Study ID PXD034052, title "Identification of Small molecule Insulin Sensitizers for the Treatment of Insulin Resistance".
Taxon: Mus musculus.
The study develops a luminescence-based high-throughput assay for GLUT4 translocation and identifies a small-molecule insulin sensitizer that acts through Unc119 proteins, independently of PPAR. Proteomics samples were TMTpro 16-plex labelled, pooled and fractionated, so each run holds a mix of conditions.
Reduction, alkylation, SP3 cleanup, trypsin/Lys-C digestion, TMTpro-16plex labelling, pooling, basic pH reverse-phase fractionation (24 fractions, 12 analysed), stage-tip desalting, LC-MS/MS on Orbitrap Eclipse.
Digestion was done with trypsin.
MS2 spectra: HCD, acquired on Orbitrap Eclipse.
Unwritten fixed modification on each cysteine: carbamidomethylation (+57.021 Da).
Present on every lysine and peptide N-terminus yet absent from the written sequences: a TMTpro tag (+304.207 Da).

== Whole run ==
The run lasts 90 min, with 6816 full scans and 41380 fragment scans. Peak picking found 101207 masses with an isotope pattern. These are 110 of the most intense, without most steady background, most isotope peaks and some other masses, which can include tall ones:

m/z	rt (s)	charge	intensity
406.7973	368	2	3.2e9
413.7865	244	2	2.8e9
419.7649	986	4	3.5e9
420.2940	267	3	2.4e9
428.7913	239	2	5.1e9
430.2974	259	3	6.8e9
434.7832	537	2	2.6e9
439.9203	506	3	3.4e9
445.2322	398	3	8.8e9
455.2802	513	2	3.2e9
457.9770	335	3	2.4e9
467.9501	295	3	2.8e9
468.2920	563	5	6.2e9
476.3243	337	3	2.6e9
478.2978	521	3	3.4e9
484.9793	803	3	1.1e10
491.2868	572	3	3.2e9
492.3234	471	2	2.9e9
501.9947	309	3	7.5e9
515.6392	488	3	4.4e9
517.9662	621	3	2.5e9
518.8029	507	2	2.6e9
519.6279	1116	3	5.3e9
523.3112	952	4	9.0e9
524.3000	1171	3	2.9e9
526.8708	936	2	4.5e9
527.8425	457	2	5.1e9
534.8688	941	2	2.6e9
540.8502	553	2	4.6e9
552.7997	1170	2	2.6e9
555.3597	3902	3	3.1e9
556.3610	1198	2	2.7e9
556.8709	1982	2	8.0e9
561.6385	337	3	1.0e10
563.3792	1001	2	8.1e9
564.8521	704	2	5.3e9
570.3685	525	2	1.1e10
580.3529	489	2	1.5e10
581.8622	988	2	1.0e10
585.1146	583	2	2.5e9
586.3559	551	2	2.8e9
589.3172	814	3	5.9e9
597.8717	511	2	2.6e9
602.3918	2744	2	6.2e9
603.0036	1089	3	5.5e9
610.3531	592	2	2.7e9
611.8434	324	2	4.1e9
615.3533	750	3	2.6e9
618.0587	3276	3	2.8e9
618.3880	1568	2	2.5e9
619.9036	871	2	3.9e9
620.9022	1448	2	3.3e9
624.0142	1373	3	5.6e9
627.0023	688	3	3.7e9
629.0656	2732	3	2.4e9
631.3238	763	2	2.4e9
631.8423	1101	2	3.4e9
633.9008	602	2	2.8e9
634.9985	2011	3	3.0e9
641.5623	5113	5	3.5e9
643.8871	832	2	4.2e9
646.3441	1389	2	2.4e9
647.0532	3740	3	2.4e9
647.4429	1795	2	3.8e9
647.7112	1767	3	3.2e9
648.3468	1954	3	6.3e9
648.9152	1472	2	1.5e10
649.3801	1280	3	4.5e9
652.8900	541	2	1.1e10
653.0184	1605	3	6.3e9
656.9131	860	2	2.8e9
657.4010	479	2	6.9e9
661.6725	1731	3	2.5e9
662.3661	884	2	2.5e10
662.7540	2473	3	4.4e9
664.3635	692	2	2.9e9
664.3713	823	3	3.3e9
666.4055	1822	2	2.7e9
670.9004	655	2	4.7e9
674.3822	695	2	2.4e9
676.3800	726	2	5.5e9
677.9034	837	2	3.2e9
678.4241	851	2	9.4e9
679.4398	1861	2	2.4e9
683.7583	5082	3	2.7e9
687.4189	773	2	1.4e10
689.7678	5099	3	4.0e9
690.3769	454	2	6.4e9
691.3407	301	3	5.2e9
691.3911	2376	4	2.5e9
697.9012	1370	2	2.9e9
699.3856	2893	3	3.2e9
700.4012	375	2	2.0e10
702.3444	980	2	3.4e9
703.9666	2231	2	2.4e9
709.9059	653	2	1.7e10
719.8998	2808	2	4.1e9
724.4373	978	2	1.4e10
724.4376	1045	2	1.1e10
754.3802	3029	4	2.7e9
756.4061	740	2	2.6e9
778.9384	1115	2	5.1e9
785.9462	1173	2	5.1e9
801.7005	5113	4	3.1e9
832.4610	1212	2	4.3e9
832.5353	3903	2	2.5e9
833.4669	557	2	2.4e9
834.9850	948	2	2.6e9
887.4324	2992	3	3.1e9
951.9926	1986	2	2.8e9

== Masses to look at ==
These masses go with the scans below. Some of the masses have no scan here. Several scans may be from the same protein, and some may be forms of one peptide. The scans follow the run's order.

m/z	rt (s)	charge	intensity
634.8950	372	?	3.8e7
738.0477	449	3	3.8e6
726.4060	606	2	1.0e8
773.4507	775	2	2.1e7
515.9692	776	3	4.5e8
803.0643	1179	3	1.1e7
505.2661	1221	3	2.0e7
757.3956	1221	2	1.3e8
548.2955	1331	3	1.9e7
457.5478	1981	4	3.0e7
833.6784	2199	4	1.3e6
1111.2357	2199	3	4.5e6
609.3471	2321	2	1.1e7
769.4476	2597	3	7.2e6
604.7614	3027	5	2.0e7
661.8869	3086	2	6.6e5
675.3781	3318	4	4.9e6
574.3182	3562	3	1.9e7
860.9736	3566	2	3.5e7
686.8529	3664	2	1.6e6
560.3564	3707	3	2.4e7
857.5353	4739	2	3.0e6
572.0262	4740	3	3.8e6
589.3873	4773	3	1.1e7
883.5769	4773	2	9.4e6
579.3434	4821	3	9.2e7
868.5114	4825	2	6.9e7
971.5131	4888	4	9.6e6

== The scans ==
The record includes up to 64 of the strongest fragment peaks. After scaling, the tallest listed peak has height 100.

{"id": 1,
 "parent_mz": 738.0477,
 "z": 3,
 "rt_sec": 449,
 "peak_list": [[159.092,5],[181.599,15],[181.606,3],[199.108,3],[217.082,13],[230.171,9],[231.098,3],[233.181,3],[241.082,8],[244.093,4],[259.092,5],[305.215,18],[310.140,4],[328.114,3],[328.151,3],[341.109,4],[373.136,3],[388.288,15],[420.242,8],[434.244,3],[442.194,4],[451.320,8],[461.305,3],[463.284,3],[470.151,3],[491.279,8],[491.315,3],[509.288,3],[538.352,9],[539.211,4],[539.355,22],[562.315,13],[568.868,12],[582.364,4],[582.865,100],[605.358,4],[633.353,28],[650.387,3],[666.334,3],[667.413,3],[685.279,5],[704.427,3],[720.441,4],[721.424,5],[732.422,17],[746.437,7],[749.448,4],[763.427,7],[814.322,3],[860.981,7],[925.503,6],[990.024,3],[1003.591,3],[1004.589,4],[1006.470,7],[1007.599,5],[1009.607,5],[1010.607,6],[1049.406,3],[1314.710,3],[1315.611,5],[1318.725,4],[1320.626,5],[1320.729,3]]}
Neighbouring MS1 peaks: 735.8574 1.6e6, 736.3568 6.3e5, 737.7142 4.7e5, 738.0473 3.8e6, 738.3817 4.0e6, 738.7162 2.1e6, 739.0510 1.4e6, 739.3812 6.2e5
Ions assigned: {"420.242": "b1", "491.279": "b2", "562.315": "b3", "633.353": "b4", "732.422": "b5", "582.865": "b6++", "746.437": "b9++", "217.082": "y2-H2O", "463.284": "a2", "605.358": "a4", "704.427": "a5", "310.140": "internal-PTE-H2O", "328.151": "internal-PTE", "373.136": "internal-NEE", "442.194": "internal-PTEN", "685.279": "internal-PTENNE", "305.215": "tag ion"}
Peptide: DAAAVKPTENNEEES [confident, 99%]
From: Eukaryotic translation initiation factor 5B (Eif5b, Q05D44)

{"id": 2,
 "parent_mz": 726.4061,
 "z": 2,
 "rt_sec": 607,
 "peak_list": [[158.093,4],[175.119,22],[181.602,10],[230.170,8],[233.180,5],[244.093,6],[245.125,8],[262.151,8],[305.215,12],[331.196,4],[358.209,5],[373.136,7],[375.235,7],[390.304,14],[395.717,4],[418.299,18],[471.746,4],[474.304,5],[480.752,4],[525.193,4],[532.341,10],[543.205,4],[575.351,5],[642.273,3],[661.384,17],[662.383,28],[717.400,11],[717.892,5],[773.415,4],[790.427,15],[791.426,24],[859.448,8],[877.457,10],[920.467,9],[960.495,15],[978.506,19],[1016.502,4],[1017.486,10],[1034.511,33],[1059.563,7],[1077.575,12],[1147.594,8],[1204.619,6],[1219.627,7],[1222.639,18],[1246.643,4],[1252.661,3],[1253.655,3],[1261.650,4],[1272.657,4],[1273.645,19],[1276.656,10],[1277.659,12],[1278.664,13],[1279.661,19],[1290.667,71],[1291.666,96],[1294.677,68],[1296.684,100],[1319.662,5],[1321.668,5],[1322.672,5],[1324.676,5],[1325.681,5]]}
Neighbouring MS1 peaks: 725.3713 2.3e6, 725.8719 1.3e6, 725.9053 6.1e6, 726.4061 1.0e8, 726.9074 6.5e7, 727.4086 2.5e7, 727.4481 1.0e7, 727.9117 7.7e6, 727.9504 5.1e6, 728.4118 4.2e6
Ions assigned: {"175.119": "y1", "262.151": "y2", "375.235": "y3", "474.304": "y4", "575.351": "y5", "662.383": "y6", "791.426": "y7", "920.467": "y8", "1034.511": "y9", "418.299": "b1", "532.341": "b2", "661.384": "b3", "790.427": "b4", "877.457": "b5", "978.506": "b6", "1077.575": "b7", "158.093": "y1-NH3", "245.125": "y2-NH3", "358.209": "y3-NH3", "1016.502": "y9-H2O", "1017.486": "y9-NH3", "859.448": "b5-H2O", "960.495": "b6-H2O", "1059.563": "b7-H2O", "390.304": "a1", "717.400": "prec-H2O++", "717.892": "prec-NH3++", "373.136": "internal-NEE", "305.215": "tag ion"}
Peptide: INEESTVISR [confident, 99%]
From: UDP-glucose:glycoprotein glucosyltransferase 1 (Uggt2, E9Q4X2)

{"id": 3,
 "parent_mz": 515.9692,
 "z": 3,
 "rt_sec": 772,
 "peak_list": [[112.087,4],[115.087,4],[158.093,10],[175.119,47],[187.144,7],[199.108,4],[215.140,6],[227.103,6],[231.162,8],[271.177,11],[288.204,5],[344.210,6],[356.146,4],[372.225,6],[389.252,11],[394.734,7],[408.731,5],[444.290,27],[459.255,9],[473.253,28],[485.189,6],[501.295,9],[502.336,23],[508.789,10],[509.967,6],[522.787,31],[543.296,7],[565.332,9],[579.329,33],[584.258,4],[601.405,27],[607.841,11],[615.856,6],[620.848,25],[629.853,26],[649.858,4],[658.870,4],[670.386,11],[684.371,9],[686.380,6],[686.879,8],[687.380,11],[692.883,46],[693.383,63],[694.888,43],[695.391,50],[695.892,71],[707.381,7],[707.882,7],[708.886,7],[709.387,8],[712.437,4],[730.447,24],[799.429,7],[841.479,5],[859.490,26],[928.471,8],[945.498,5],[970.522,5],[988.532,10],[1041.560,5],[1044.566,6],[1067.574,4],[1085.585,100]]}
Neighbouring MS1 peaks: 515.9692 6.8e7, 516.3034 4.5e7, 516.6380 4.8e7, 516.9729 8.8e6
Ions assigned: {"175.119": "y1", "288.204": "y2", "389.252": "y3", "502.336": "y4", "601.405": "y5", "730.447": "y6", "859.490": "y7", "988.532": "y8", "1085.585": "y9", "543.296": "y9++", "231.162": "b1++", "344.210": "b3++", "408.731": "b4++", "945.498": "b5", "473.253": "b5++", "1044.566": "b6", "522.787": "b6++", "579.329": "b7++", "629.853": "b8++", "158.093": "y1-NH3", "271.177": "y2-NH3", "372.225": "y3-NH3", "712.437": "y6-H2O", "841.479": "y7-H2O", "970.522": "y8-H2O", "1067.574": "y9-H2O", "670.386": "b3-NH3", "799.429": "b4-NH3", "928.471": "b5-NH3", "620.848": "b8-H2O++", "509.967": "prec-H2O+++", "187.144": "internal-LT-CO", "199.108": "internal-PE-CO", "215.140": "internal-LT", "227.103": "internal-PE", "356.146": "internal-PEE", "485.189": "internal-PEEE", "584.258": "internal-PEEEV", "112.087": "imm. R-NH3"}
Peptide: RPEEEVLTLR [confident, 99%]
From: Eukaryotic translation initiation factor 5B (Eif5b, Q05D44)

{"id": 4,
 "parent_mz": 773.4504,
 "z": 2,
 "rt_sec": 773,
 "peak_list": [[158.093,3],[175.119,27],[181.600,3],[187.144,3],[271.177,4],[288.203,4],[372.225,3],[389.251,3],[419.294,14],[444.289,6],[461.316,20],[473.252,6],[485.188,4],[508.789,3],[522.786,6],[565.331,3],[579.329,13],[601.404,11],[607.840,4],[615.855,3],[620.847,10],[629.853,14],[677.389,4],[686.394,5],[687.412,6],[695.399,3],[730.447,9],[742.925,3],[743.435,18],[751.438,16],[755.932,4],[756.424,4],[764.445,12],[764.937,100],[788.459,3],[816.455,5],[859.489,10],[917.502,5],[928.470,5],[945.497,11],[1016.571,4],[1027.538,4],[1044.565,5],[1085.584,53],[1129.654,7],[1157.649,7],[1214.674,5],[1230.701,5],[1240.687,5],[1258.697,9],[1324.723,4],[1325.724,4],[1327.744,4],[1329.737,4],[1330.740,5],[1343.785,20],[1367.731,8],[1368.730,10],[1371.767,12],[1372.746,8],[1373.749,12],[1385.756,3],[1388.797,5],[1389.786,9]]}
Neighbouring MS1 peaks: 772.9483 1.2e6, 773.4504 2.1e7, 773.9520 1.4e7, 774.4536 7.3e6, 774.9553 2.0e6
The same neutral mass as scan 3, at another charge and at about the same time. Shared peaks include scan 3's b8++, y1, y2, y3, y5, y6, y7 and y9.
Ions assigned: {"175.119": "y1", "288.203": "y2", "389.251": "y3", "601.404": "y5", "730.447": "y6", "859.489": "y7", "1085.584": "y9", "461.316": "b1", "687.412": "b3", "816.455": "b4", "945.497": "b5", "473.252": "b5++", "1044.565": "b6", "522.786": "b6++", "1157.649": "b7", "579.329": "b7++", "1258.697": "b8", "629.853": "b8++", "686.394": "b9++", "158.093": "y1-NH3", "271.177": "y2-NH3", "372.225": "y3-NH3", "928.470": "b5-NH3", "1027.538": "b6-NH3", "1240.687": "b8-H2O", "620.847": "b8-H2O++", "677.389": "b9-H2O++", "788.459": "a4", "917.502": "a5", "1016.571": "a6", "1129.654": "a7", "1230.701": "a8", "764.445": "prec-H2O++", "764.937": "prec-NH3++", "485.188": "internal-PEEE"}
Peptide: RPEEEVLTLR [confident, 99%]
From: Eukaryotic translation initiation factor 5B (Eif5b, Q05D44)

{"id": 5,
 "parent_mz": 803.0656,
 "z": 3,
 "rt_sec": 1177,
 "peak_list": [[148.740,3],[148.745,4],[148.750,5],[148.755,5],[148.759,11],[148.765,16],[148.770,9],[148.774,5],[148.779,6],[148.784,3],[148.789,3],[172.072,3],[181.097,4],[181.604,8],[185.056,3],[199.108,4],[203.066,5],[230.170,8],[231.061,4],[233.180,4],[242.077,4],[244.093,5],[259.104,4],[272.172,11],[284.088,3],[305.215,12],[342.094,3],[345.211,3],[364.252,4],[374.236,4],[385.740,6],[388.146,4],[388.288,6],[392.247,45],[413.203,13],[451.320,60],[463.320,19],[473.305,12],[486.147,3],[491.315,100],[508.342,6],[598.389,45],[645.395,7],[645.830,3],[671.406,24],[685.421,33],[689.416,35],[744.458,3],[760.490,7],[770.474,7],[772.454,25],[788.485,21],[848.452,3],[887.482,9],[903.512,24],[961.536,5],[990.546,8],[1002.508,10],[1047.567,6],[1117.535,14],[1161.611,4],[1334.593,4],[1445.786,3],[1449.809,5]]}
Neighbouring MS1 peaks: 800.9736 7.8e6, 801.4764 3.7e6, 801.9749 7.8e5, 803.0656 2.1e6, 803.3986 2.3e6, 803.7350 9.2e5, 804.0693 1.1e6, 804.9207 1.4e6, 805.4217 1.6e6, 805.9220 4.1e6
Ions assigned: {"451.320": "y1", "598.389": "y2", "685.421": "y3", "772.454": "y4", "887.482": "y5", "1002.508": "y6", "1117.535": "y7", "392.247": "b1", "491.315": "b2", "689.416": "b4", "788.485": "b5", "903.512": "b6", "990.546": "b7", "1047.567": "b8", "1161.611": "b9", "473.305": "b2-H2O", "671.406": "b4-H2O", "770.474": "b5-H2O", "364.252": "a1", "463.320": "a2", "760.490": "a5", "172.072": "internal-GN", "181.097": "internal-PT-H2O", "185.056": "internal-DS-H2O", "199.108": "internal-PT", "203.066": "internal-DS", "231.061": "internal-DD", "244.093": "internal-NE", "259.104": "internal-SGN", "388.146": "internal-SGNE", "413.203": "internal-PTVD", "305.215": "tag ion"}
Peptide: SVPTVDSGNEDDDSSFK [confident, 99%]
From: Eukaryotic translation initiation factor 5B (Eif5b, Q05D44)

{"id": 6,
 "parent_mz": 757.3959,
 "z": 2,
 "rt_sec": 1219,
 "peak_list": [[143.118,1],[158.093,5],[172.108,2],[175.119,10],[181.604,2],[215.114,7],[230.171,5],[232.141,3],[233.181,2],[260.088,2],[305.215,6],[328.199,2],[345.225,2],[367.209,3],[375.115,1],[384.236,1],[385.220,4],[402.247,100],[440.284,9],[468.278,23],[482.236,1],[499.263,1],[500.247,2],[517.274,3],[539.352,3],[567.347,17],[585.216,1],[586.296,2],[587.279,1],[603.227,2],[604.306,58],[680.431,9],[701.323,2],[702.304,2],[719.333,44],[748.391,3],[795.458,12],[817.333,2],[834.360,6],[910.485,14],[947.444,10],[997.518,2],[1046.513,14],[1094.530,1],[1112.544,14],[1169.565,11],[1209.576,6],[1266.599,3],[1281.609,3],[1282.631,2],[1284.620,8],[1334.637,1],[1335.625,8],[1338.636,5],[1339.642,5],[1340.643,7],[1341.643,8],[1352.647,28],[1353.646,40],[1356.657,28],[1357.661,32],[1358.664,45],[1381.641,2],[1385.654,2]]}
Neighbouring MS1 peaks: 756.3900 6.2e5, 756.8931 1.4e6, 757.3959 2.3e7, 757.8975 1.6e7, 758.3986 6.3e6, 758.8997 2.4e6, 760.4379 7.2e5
Ions assigned: {"175.119": "y1", "232.141": "y2", "345.225": "y3", "402.247": "y4", "517.274": "y5", "604.306": "y6", "719.333": "y7", "834.360": "y8", "947.444": "y9", "1046.513": "y10", "468.278": "b1", "567.347": "b2", "680.431": "b3", "795.458": "b4", "910.485": "b5", "997.518": "b6", "1112.544": "b7", "1169.565": "b8", "158.093": "y1-NH3", "215.114": "y2-NH3", "328.199": "y3-NH3", "384.236": "y4-H2O", "385.220": "y4-NH3", "499.263": "y5-H2O", "500.247": "y5-NH3", "586.296": "y6-H2O", "587.279": "y6-NH3", "701.323": "y7-H2O", "702.304": "y7-NH3", "817.333": "y8-NH3", "1094.530": "b7-H2O", "440.284": "a1", "539.352": "a2", "748.391": "prec-H2O++", "260.088": "internal-SDG", "375.115": "internal-DSDG", "305.215": "tag ion"}
Peptide: YVLDDSDGLGR [confident, 99%]
From: Galactocerebrosidase (Galc, P54818)

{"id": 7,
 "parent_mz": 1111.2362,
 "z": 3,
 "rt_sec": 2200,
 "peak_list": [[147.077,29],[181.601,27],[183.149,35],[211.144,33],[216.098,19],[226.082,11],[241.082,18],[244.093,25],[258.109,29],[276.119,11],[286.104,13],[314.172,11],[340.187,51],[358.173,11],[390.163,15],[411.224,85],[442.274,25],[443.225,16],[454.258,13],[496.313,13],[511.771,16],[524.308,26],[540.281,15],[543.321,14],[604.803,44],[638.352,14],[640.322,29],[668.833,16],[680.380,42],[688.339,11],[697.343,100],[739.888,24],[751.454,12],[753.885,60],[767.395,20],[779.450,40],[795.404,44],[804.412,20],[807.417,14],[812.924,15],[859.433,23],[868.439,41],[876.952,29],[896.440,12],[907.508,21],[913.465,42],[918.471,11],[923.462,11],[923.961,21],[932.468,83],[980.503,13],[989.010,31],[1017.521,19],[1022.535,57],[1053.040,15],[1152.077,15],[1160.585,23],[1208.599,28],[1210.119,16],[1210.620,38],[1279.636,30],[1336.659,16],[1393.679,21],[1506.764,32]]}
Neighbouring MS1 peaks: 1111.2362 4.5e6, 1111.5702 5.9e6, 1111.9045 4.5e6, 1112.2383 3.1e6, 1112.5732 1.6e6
Ions assigned: {"147.077": "y1", "276.119": "y2", "390.163": "y3", "913.465": "y8", "442.274": "b1", "543.321": "b2", "680.380": "b3", "779.450": "b4", "907.508": "b5", "454.258": "b5++", "1022.535": "b6", "511.771": "b6++", "540.281": "b7++", "1208.599": "b8", "604.803": "b8++", "1279.636": "b9", "640.322": "b9++", "1336.659": "b10", "668.833": "b10++", "1393.679": "b11", "697.343": "b11++", "1506.764": "b12", "753.885": "b12++", "804.412": "b13++", "868.439": "b14++", "932.468": "b15++", "989.010": "b16++", "1017.521": "b17++", "1053.040": "b18++", "1160.585": "b20++", "1210.119": "b21++", "258.109": "y2-H2O", "896.440": "y8-NH3", "688.339": "b11-H2O++", "795.404": "b13-H2O++", "859.433": "b14-H2O++", "923.462": "b15-H2O++", "923.961": "b15-NH3++", "980.503": "b16-NH3++", "1152.077": "b20-NH3++", "751.454": "a4", "183.149": "internal-PL-CO", "211.144": "internal-PL", "216.098": "internal-TN", "244.093": "internal-QD", "314.172": "internal-LEA", "340.187": "internal-PLE", "358.173": "internal-TQQ", "411.224": "internal-PLEA", "524.308": "internal-PLEAI", "638.352": "internal-PLEAIN", "1210.620": "b21++ 13C"}
Peptide: HTHVQDGEAGGITQQIGATNVPLEAINEQ [confident, 99%]
From: Eukaryotic translation initiation factor 5B (Eif5b, Q05D44)

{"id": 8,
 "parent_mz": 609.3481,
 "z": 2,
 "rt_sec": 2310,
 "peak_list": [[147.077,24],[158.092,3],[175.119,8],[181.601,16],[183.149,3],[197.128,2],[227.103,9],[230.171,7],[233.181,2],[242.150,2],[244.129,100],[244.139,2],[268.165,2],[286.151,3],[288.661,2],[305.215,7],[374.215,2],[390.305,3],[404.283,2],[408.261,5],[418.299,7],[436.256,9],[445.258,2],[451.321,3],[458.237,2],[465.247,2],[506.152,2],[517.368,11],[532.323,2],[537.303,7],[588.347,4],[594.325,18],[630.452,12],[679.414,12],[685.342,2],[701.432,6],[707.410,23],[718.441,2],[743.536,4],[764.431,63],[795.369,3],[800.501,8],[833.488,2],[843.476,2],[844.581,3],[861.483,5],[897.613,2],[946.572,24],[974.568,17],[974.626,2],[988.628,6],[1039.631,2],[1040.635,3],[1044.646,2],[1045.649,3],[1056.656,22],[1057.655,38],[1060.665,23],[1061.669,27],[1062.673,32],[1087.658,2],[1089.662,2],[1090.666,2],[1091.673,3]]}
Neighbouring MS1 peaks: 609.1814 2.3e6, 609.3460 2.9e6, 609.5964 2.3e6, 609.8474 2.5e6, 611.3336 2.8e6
Ions assigned: {"147.077": "y1", "244.129": "y2", "436.256": "b1", "537.303": "b2", "594.325": "b3", "707.410": "b4", "764.431": "b5", "861.483": "b6", "974.568": "b7", "227.103": "y2-NH3", "843.476": "b6-H2O", "408.261": "a1", "679.414": "a4", "833.488": "a6", "946.572": "a7", "268.165": "internal-LGP", "305.215": "tag ion"}
Peptide: MTGLGPLPQ [confident, 99%]
From: UDP-glucose:glycoprotein glucosyltransferase 1 (Uggt2, E9Q4X2)

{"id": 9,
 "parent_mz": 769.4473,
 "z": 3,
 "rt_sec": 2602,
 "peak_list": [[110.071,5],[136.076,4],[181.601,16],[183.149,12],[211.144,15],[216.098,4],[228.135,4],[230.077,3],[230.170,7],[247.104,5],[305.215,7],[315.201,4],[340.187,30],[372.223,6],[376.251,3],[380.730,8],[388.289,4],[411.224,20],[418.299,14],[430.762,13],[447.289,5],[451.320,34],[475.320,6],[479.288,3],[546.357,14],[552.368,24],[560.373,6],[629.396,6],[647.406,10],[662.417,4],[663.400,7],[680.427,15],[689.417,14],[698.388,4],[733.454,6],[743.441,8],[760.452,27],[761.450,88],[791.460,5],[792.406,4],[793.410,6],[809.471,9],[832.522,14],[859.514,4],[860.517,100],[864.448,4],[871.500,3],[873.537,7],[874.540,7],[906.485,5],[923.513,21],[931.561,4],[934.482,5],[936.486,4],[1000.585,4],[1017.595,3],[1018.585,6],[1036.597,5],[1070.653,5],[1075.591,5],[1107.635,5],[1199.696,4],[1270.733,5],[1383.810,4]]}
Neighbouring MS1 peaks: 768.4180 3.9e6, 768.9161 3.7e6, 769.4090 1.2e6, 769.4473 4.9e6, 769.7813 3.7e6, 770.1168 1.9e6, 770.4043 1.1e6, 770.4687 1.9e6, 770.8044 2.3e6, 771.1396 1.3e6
Ions assigned: {"451.320": "y1", "552.368": "y2", "680.427": "y3", "809.471": "y4", "923.513": "y5", "1036.597": "y6", "1107.635": "y7", "418.299": "b1", "475.320": "b2", "546.357": "b3", "647.406": "b4", "761.450": "b5", "860.517": "b6", "1070.653": "b8", "1199.696": "b9", "1270.733": "b10", "1383.810": "b11", "662.417": "y3-H2O", "663.400": "y3-NH3", "791.460": "y4-H2O", "906.485": "y5-NH3", "1018.585": "y6-H2O", "629.396": "b4-H2O", "743.441": "b5-H2O", "733.454": "a5", "832.522": "a6", "183.149": "internal-PL-CO", "211.144": "internal-PL", "216.098": "internal-TN", "228.135": "internal-IN", "340.187": "internal-PLE", "411.224": "internal-PLEA", "305.215": "tag ion"}
Peptide: IGATNVPLEAINEQTK [confident, 99%]
From: Eukaryotic translation initiation factor 5B (Eif5b, Q05D44)

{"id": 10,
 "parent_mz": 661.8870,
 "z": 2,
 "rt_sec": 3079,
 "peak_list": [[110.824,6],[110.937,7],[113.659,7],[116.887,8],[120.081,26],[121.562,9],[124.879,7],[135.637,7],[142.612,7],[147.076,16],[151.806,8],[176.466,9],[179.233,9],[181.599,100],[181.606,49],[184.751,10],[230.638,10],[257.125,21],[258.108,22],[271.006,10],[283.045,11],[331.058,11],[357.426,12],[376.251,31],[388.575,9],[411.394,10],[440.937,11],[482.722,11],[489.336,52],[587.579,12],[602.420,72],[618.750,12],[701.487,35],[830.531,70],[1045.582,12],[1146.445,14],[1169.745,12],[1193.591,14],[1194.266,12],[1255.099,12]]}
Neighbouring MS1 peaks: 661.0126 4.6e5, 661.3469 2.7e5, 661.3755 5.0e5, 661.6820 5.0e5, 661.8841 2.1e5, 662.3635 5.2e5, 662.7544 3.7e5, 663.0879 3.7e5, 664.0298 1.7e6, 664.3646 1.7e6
Ions assigned: {"147.076": "y1", "376.251": "b1", "489.336": "b2", "602.420": "b3", "701.487": "b4", "830.531": "b5", "257.125": "y2-H2O", "258.108": "y2-NH3", "120.081": "imm. F"}
Peptide: AIIVEFAQQ [confident, 99%]
From: Eukaryotic translation initiation factor 5B (Eif5b, Q05D44)

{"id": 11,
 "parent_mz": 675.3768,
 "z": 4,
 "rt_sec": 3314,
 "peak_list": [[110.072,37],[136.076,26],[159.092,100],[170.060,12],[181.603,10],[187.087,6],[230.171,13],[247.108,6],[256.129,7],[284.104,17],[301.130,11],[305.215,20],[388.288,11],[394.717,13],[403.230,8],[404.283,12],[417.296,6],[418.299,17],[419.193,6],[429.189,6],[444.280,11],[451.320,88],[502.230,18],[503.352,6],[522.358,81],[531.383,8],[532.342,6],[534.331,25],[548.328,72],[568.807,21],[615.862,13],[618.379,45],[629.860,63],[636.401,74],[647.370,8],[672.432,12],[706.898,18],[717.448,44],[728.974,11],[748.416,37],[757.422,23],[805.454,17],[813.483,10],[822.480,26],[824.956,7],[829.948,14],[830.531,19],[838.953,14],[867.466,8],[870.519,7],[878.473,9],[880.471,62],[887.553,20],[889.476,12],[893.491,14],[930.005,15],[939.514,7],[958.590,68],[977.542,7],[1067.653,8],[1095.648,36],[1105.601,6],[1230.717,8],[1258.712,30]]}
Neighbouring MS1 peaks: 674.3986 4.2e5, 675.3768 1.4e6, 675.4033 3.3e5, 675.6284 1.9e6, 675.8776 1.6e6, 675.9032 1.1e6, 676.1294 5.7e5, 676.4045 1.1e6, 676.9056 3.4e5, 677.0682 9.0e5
Ions assigned: {"451.320": "y1", "522.358": "y2", "636.401": "y3", "822.480": "y4", "404.283": "b1", "503.352": "b2", "618.379": "b3", "717.448": "b4", "830.531": "b5", "887.553": "b6", "958.590": "b7", "1095.648": "b8", "548.328": "b8++", "1258.712": "b9", "629.860": "b9++", "706.898": "b11++", "757.422": "b12++", "838.953": "b13++", "889.476": "b14++", "805.454": "y4-NH3", "403.230": "y4-NH3++", "748.416": "b12-H2O++", "829.948": "b13-H2O++", "880.471": "b14-H2O++", "930.005": "b15-H2O++", "1067.653": "a8", "1230.717": "a9", "256.129": "internal-PGT", "301.130": "internal-HY", "419.193": "internal-YPGT", "429.189": "internal-GAHY", "110.072": "imm. H", "136.076": "imm. Y", "159.092": "imm. W", "305.215": "tag ion"}
Peptide: VVDVIGAHYPGTYTVWNAK [confident, 99%]
From: Galactocerebrosidase (Galc, P54818)

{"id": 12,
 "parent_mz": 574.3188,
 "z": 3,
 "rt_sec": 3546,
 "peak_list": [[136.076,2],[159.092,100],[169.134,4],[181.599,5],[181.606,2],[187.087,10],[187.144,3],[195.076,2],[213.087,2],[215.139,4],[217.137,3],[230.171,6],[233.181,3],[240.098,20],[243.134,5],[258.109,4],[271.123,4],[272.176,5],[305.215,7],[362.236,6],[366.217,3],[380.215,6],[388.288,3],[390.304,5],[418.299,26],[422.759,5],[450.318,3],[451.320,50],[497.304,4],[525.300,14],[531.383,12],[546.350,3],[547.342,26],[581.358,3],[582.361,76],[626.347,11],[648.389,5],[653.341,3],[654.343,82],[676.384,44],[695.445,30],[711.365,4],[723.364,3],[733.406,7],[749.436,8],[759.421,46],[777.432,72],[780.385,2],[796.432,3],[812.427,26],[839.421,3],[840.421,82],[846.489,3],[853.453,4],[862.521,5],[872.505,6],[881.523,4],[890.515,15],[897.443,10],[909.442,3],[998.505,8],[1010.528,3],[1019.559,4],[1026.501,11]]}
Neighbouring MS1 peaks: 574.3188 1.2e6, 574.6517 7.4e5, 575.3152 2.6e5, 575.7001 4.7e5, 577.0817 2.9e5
Ions assigned: {"451.320": "y1", "582.361": "y2", "695.445": "y3", "881.523": "y4", "362.236": "b1", "525.300": "b2", "654.343": "b3", "840.421": "b4", "1026.501": "b5", "497.304": "a2", "626.347": "a3", "812.427": "a4", "998.505": "a5", "136.076": "imm. Y", "159.092": "imm. W", "305.215": "tag ion"}
Peptide: GYEWWLMK [confident, 99%]
From: Galactocerebrosidase (Galc, P54818)

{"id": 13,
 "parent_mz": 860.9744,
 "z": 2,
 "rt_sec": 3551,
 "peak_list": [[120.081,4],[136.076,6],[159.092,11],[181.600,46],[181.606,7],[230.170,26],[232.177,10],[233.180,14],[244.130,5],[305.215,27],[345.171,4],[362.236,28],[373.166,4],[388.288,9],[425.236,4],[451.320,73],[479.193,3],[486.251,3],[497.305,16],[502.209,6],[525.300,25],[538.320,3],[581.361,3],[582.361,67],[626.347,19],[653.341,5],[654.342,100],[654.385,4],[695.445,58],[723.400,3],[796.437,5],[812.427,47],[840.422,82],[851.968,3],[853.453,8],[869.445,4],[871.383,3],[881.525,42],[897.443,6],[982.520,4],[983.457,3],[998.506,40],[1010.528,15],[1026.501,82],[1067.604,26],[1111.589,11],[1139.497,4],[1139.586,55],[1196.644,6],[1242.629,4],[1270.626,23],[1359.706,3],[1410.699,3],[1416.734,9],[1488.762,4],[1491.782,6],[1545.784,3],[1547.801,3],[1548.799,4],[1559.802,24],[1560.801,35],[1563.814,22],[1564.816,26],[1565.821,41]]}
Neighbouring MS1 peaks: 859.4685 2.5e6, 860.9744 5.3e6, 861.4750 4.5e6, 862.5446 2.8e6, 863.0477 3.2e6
The same neutral mass as scan 12, at another charge and at about the same time. Shared peaks include that scan's b2, b3, b4, b5, y1, y2, y3 and y4.
Ions assigned: {"451.320": "y1", "582.361": "y2", "695.445": "y3", "881.525": "y4", "1067.604": "y5", "1196.644": "y6", "1359.706": "y7", "362.236": "b1", "525.300": "b2", "654.342": "b3", "840.422": "b4", "1026.501": "b5", "1139.586": "b6", "1270.626": "b7", "497.305": "a2", "626.347": "a3", "812.427": "a4", "998.506": "a5", "1111.589": "a6", "1242.629": "a7", "851.968": "prec-H2O++", "345.171": "internal-WW-CO", "373.166": "internal-WW", "479.193": "internal-YEW", "486.251": "internal-WWL", "502.209": "internal-EWW", "136.076": "imm. Y", "159.092": "imm. W", "305.215": "tag ion"}
Peptide: GYEWWLMK [confident, 99%]
From: Galactocerebrosidase (Galc, P54818)

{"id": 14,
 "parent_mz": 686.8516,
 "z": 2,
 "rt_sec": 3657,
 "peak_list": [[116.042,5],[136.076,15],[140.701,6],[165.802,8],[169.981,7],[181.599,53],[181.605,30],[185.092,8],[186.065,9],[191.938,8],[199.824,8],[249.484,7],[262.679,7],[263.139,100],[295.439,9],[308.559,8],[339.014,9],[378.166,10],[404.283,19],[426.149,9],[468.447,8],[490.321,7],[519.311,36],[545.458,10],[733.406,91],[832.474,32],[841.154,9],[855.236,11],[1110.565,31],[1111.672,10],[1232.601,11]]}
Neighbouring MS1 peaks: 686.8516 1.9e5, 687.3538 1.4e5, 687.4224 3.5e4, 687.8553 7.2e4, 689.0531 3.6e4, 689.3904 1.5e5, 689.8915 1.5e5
Ions assigned: {"263.139": "y2", "378.166": "y3", "404.283": "b1", "519.311": "b2", "733.406": "b4", "832.474": "b5", "1110.565": "b7", "136.076": "imm. Y"}
Peptide: VDVDVYDPF [confident, 99%]
From: UDP-glucose:glycoprotein glucosyltransferase 1 (Uggt2, E9Q4X2)

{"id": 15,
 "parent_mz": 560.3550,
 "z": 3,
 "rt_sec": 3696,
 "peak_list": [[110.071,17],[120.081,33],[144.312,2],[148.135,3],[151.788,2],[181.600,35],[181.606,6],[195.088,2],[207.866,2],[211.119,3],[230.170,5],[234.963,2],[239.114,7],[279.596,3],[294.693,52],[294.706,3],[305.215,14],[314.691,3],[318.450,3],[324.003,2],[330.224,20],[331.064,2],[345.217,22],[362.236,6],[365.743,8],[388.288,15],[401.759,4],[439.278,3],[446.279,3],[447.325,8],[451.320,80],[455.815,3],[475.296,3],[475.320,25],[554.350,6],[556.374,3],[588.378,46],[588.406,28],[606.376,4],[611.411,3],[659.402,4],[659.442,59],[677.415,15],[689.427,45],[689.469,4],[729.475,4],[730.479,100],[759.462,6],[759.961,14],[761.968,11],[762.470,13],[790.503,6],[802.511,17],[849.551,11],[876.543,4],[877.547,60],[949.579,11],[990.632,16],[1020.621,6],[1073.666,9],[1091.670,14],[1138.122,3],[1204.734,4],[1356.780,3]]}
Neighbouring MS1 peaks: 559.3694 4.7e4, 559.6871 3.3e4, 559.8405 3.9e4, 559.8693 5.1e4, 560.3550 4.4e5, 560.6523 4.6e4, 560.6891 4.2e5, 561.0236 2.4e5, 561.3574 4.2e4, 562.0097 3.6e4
Ions assigned: {"451.320": "y1", "588.378": "y2", "294.693": "y2++", "689.427": "y3", "345.217": "y3++", "802.511": "y4", "401.759": "y4++", "949.579": "y5", "475.296": "y5++", "1020.621": "y6", "1204.734": "y8", "362.236": "b1", "475.320": "b2", "588.406": "b3", "659.442": "b4", "730.479": "b5", "877.547": "b6", "990.632": "b7", "1091.670": "b8", "1073.666": "b8-H2O", "447.325": "a2", "849.551": "a6", "554.350": "prec-H2O+++", "211.119": "internal-TH-CO", "239.114": "internal-TH", "110.071": "imm. H", "120.081": "imm. F", "305.215": "tag ion"}
Peptide: GILAAFLTHK [confident, 99%]
From: UDP-glucose:glycoprotein glucosyltransferase 1 (Uggt2, E9Q4X2)

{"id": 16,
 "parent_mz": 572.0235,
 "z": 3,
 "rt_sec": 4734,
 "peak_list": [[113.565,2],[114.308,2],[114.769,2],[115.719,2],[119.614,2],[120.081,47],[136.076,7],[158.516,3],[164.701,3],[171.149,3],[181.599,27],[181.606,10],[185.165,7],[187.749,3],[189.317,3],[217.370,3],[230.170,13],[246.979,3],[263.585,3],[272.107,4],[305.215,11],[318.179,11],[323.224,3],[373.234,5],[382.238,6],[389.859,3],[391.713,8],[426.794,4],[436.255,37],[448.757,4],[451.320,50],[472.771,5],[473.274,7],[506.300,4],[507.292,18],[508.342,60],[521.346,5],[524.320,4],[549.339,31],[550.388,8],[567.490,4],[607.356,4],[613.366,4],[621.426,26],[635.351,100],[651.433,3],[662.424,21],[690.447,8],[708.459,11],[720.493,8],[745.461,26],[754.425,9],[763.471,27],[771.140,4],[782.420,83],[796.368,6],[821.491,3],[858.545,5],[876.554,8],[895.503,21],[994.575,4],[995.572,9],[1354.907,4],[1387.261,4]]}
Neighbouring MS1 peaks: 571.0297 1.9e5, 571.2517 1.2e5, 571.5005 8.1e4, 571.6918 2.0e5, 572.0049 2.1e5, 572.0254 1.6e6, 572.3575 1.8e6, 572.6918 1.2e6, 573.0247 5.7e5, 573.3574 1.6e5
Ions assigned: {"451.320": "y1", "508.342": "y2", "621.426": "y3", "720.493": "y4", "436.255": "b1", "507.292": "b2", "635.351": "b3", "782.420": "b4", "895.503": "b5", "994.575": "b6", "607.356": "a3", "754.425": "a4", "120.081": "imm. F", "305.215": "tag ion"}
Peptide: MAQFLVVLGK [confident, 99%]
From: UDP-glucose:glycoprotein glucosyltransferase 1 (Uggt2, E9Q4X2)

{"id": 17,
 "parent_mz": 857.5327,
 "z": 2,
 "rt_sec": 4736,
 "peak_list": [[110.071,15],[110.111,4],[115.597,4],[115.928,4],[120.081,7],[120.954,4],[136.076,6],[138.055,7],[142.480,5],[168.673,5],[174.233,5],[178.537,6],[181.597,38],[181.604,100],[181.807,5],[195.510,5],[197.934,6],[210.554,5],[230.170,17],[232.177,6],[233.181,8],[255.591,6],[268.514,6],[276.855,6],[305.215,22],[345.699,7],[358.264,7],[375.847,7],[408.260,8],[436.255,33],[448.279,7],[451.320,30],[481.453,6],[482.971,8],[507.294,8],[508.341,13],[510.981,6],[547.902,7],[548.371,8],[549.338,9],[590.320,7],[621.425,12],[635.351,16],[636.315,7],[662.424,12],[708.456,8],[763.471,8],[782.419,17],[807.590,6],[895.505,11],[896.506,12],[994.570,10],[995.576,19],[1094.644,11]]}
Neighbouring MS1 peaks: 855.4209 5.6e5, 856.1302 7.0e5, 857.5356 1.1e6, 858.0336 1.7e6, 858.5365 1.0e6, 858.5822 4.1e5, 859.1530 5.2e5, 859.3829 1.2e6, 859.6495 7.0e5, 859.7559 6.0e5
Same neutral mass as scan 16, in a different charge state and at about the same time. The peaks in common include that scan's b2, b3, b4, b5, b6, y1, y2 and y3.
Ions assigned: {"451.320": "y1", "508.341": "y2", "621.425": "y3", "436.255": "b1", "507.294": "b2", "635.351": "b3", "782.419": "b4", "895.505": "b5", "994.570": "b6", "408.260": "a1", "120.081": "imm. F", "305.215": "tag ion", "896.506": "b5 13C"}
Peptide: MAQFLVVLGK [confident, 99%]
From: UDP-glucose:glycoprotein glucosyltransferase 1 (Uggt2, E9Q4X2)

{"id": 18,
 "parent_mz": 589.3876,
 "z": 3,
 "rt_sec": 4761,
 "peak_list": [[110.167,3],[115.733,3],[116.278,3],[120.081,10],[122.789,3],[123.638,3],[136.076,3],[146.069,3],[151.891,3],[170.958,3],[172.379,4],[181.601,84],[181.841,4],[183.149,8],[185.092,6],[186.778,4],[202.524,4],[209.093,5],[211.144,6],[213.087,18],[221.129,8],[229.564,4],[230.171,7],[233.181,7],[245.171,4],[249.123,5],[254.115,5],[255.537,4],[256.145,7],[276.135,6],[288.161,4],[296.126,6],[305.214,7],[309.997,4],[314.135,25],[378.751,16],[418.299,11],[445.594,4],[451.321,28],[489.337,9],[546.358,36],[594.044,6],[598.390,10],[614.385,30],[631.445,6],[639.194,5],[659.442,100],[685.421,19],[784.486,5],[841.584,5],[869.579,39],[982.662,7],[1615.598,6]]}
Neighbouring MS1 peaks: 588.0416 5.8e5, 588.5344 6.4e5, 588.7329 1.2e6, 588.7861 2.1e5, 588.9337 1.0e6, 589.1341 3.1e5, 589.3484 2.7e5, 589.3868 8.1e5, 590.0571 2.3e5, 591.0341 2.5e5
Ions assigned: {"451.321": "y1", "614.385": "y2", "685.421": "y3", "784.486": "y4", "418.299": "b1", "489.337": "b2", "546.358": "b3", "659.442": "b4", "869.579": "b6", "982.662": "b7", "631.445": "a4", "841.584": "a6", "183.149": "internal-LP-CO", "211.144": "internal-LP", "136.076": "imm. Y", "305.214": "tag ion"}
Peptide: LAGLPLLVAYK [confident, 99%]
From: Eukaryotic translation initiation factor 5B (Eif5b, Q05D44)

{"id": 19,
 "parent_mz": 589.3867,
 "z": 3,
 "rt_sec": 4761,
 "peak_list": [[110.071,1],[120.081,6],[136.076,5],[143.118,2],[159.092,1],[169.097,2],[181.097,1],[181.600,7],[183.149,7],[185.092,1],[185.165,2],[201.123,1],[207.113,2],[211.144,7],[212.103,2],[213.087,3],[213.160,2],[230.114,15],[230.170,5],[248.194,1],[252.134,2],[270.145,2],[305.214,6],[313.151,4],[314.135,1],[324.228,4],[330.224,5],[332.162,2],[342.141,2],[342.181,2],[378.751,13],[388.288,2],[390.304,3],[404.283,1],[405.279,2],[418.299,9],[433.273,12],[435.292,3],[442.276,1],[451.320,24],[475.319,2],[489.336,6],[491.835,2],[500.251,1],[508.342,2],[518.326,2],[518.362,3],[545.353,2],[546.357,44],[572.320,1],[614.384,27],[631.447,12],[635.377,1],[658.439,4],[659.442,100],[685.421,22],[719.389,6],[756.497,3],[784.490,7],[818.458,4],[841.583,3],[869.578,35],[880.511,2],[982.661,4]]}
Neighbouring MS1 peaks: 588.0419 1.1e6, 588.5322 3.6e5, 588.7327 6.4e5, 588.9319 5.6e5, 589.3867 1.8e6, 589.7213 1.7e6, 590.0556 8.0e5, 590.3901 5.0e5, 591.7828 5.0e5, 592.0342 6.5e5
The same precursor as scan 18 and at about the same time. The peaks in common include scan 18's b3, b4, b6, b7, y1, y2, y3 and y4.
Ions assigned: {"451.320": "y1", "614.384": "y2", "685.421": "y3", "784.490": "y4", "418.299": "b1", "489.336": "b2", "546.357": "b3", "659.442": "b4", "756.497": "b5", "869.578": "b6", "982.661": "b7", "390.304": "a1", "518.362": "a3", "631.447": "a4", "841.583": "a6", "183.149": "internal-LP-CO", "185.165": "internal-LV-CO", "211.144": "internal-LP", "213.160": "internal-LV", "324.228": "internal-LPL", "136.076": "imm. Y", "305.214": "tag ion"}
Peptide: LAGLPLLVAYK [confident, 99%]
From: Eukaryotic translation initiation factor 5B (Eif5b, Q05D44)

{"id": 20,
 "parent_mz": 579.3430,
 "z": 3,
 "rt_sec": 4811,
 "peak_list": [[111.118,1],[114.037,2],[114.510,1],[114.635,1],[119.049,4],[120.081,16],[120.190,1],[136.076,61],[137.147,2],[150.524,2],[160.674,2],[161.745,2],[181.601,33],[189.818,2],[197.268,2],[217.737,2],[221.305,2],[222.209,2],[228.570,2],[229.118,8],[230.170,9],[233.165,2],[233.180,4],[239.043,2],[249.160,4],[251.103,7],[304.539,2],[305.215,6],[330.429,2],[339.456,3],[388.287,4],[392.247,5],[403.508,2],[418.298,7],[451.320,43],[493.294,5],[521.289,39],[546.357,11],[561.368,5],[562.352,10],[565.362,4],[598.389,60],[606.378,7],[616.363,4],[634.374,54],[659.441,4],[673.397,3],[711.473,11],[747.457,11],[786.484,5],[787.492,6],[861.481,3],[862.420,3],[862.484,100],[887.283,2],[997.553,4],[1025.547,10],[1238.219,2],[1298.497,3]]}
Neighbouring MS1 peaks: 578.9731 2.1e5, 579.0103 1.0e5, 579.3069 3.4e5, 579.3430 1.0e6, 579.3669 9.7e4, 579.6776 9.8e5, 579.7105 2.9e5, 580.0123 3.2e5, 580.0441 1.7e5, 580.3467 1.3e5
Ions assigned: {"451.320": "y1", "598.389": "y2", "711.473": "y3", "392.247": "b1", "521.289": "b2", "634.374": "b3", "747.457": "b4", "862.484": "b5", "1025.547": "b6", "616.363": "b3-H2O", "493.294": "a2", "606.378": "a3", "997.553": "a6", "229.118": "internal-LD", "120.081": "imm. F", "136.076": "imm. Y", "305.215": "tag ion"}
Peptide: SEILDYLFK [confident, 99%]
From: Galactocerebrosidase (Galc, P54818)

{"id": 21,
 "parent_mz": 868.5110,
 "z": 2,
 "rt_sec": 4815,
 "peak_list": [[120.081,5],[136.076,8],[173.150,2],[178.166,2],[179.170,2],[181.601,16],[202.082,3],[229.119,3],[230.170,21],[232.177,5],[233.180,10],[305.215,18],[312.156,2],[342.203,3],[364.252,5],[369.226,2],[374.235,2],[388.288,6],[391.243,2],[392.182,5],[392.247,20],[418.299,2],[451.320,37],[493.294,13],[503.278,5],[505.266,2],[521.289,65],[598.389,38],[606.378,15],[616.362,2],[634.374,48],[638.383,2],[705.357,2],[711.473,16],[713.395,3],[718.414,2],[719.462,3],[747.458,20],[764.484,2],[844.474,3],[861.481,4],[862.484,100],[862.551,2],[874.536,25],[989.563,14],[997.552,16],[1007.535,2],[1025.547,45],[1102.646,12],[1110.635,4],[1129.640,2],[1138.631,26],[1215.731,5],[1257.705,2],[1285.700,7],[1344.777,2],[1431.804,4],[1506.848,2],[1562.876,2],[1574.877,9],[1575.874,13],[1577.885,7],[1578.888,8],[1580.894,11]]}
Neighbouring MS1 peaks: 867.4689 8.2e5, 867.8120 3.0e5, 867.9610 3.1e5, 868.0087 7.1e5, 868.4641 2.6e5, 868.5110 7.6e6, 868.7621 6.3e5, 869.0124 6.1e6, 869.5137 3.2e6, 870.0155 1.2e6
The same neutral mass as scan 20, at another charge and at about the same time. The peaks in common include scan 20's b2, b3, b4, b5, b6, y1, y2 and y3.
Ions assigned: {"451.320": "y1", "598.389": "y2", "711.473": "y3", "874.536": "y4", "989.563": "y5", "1102.646": "y6", "1215.731": "y7", "1344.777": "y8", "392.247": "b1", "521.289": "b2", "634.374": "b3", "747.458": "b4", "862.484": "b5", "1025.547": "b6", "1138.631": "b7", "1285.700": "b8", "503.278": "b2-H2O", "616.362": "b3-H2O", "844.474": "b5-H2O", "1007.535": "b6-H2O", "364.252": "a1", "493.294": "a2", "606.378": "a3", "719.462": "a4", "997.552": "a6", "1110.635": "a7", "1257.705": "a8", "229.119": "internal-LD", "342.203": "internal-ILD", "392.182": "internal-LDY", "505.266": "internal-ILDY", "120.081": "imm. F", "136.076": "imm. Y", "305.215": "tag ion"}
Peptide: SEILDYLFK [confident, 99%]
From: Galactocerebrosidase (Galc, P54818)

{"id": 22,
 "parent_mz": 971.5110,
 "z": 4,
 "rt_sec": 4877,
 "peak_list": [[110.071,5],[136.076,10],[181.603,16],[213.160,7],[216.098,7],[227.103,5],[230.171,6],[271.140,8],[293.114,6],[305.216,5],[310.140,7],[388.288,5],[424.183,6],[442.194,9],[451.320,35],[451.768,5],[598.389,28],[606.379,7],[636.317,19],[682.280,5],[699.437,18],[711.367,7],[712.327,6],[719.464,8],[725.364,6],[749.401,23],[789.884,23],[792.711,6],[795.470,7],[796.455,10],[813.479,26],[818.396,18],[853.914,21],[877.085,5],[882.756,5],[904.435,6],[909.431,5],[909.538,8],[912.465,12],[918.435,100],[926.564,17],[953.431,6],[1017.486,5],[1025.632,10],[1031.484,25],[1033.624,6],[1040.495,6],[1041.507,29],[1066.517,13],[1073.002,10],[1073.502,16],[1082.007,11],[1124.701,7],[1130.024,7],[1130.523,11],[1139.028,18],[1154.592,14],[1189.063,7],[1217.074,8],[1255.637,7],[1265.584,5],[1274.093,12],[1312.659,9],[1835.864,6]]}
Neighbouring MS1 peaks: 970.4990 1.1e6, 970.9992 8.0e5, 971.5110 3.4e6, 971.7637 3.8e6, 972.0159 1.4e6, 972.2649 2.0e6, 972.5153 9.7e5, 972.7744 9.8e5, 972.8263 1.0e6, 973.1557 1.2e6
Ions assigned: {"451.320": "y1", "598.389": "y2", "699.437": "y3", "813.479": "y4", "926.564": "y5", "1025.632": "y6", "1124.701": "y7", "636.317": "b3", "749.401": "b4", "912.465": "b5", "1041.507": "b6", "1154.592": "b7", "1255.637": "b8", "1312.659": "b9", "725.364": "b10++", "789.884": "b11++", "818.396": "b12++", "853.914": "b13++", "1835.864": "b14", "918.435": "b14++", "1031.484": "b16++", "1082.007": "b17++", "1139.028": "b18++", "1217.074": "b20++", "1274.093": "b21++", "795.470": "y4-H2O", "796.455": "y4-NH3", "909.538": "y5-NH3", "909.431": "b14-H2O++", "1073.002": "b17-H2O++", "1130.024": "b18-H2O++", "1130.523": "b18-NH3++", "1265.584": "b21-NH3++", "213.160": "internal-VI", "216.098": "internal-TN", "227.103": "internal-EP", "271.140": "internal-NVG", "293.114": "internal-YE", "442.194": "internal-PETN", "110.071": "imm. H", "136.076": "imm. Y", "305.216": "tag ion", "1073.502": "b17-H2O++ 13C"}
Peptide: SEDIYEITGHEGAEPETNVGNVIVVLNTFK [confident, 99%]
From: UDP-glucose:glycoprotein glucosyltransferase 1 (Uggt2, E9Q4X2)

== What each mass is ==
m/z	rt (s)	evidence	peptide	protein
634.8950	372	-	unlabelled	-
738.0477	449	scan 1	DAAAVKPTENNEEES	Eif5b
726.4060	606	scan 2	INEESTVISR	Uggt2
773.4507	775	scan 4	RPEEEVLTLR	Eif5b
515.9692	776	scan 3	RPEEEVLTLR	Eif5b
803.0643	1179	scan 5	SVPTVDSGNEDDDSSFK	Eif5b
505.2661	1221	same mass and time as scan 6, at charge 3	YVLDDSDGLGR	Galc
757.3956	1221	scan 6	YVLDDSDGLGR	Galc
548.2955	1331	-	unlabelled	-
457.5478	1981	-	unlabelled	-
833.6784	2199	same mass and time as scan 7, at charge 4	HTHVQDGEAGGITQQIGATNVPLEAINEQ	Eif5b
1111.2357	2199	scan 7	HTHVQDGEAGGITQQIGATNVPLEAINEQ	Eif5b
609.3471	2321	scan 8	MTGLGPLPQ	Uggt2
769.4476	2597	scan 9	IGATNVPLEAINEQTK	Eif5b
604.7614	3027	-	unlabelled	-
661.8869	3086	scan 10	AIIVEFAQQ	Eif5b
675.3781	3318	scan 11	VVDVIGAHYPGTYTVWNAK	Galc
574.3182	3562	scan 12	GYEWWLMK	Galc
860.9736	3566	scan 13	GYEWWLMK	Galc
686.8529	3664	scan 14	VDVDVYDPF	Uggt2
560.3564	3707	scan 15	GILAAFLTHK	Uggt2
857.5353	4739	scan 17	MAQFLVVLGK	Uggt2
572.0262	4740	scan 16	MAQFLVVLGK	Uggt2
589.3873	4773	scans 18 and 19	LAGLPLLVAYK	Eif5b
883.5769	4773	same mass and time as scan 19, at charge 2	LAGLPLLVAYK	Eif5b
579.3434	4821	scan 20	SEILDYLFK	Galc
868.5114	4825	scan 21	SEILDYLFK	Galc
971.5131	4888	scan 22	SEDIYEITGHEGAEPETNVGNVIVVLNTFK	Uggt2

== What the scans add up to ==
- Scans 1, 3, 4, 5, 7, 9, 10, 18 and 19: 7 peptides of Eukaryotic translation initiation factor 5B (Eif5b, Q05D44). These scans cover residues 77-91, 209-225, 276-285, 649-679, 789-797 and 938-948 of its 1216 residues.
- Scans 2, 8, 14, 15, 16, 17 and 22: 6 peptides of UDP-glucose:glycoprotein glucosyltransferase 1 (Uggt2, E9Q4X2). These scans cover residues 377-385, 602-610, 772-791, 970-979 and 1139-1168 of its 1504 residues.
- Scans 6, 11, 12, 13, 20 and 21: 4 peptides of Galactocerebrosidase (Galc, P54818). These scans cover residues 43-53, 80-88, 128-135 and 246-264 of its 684 residues.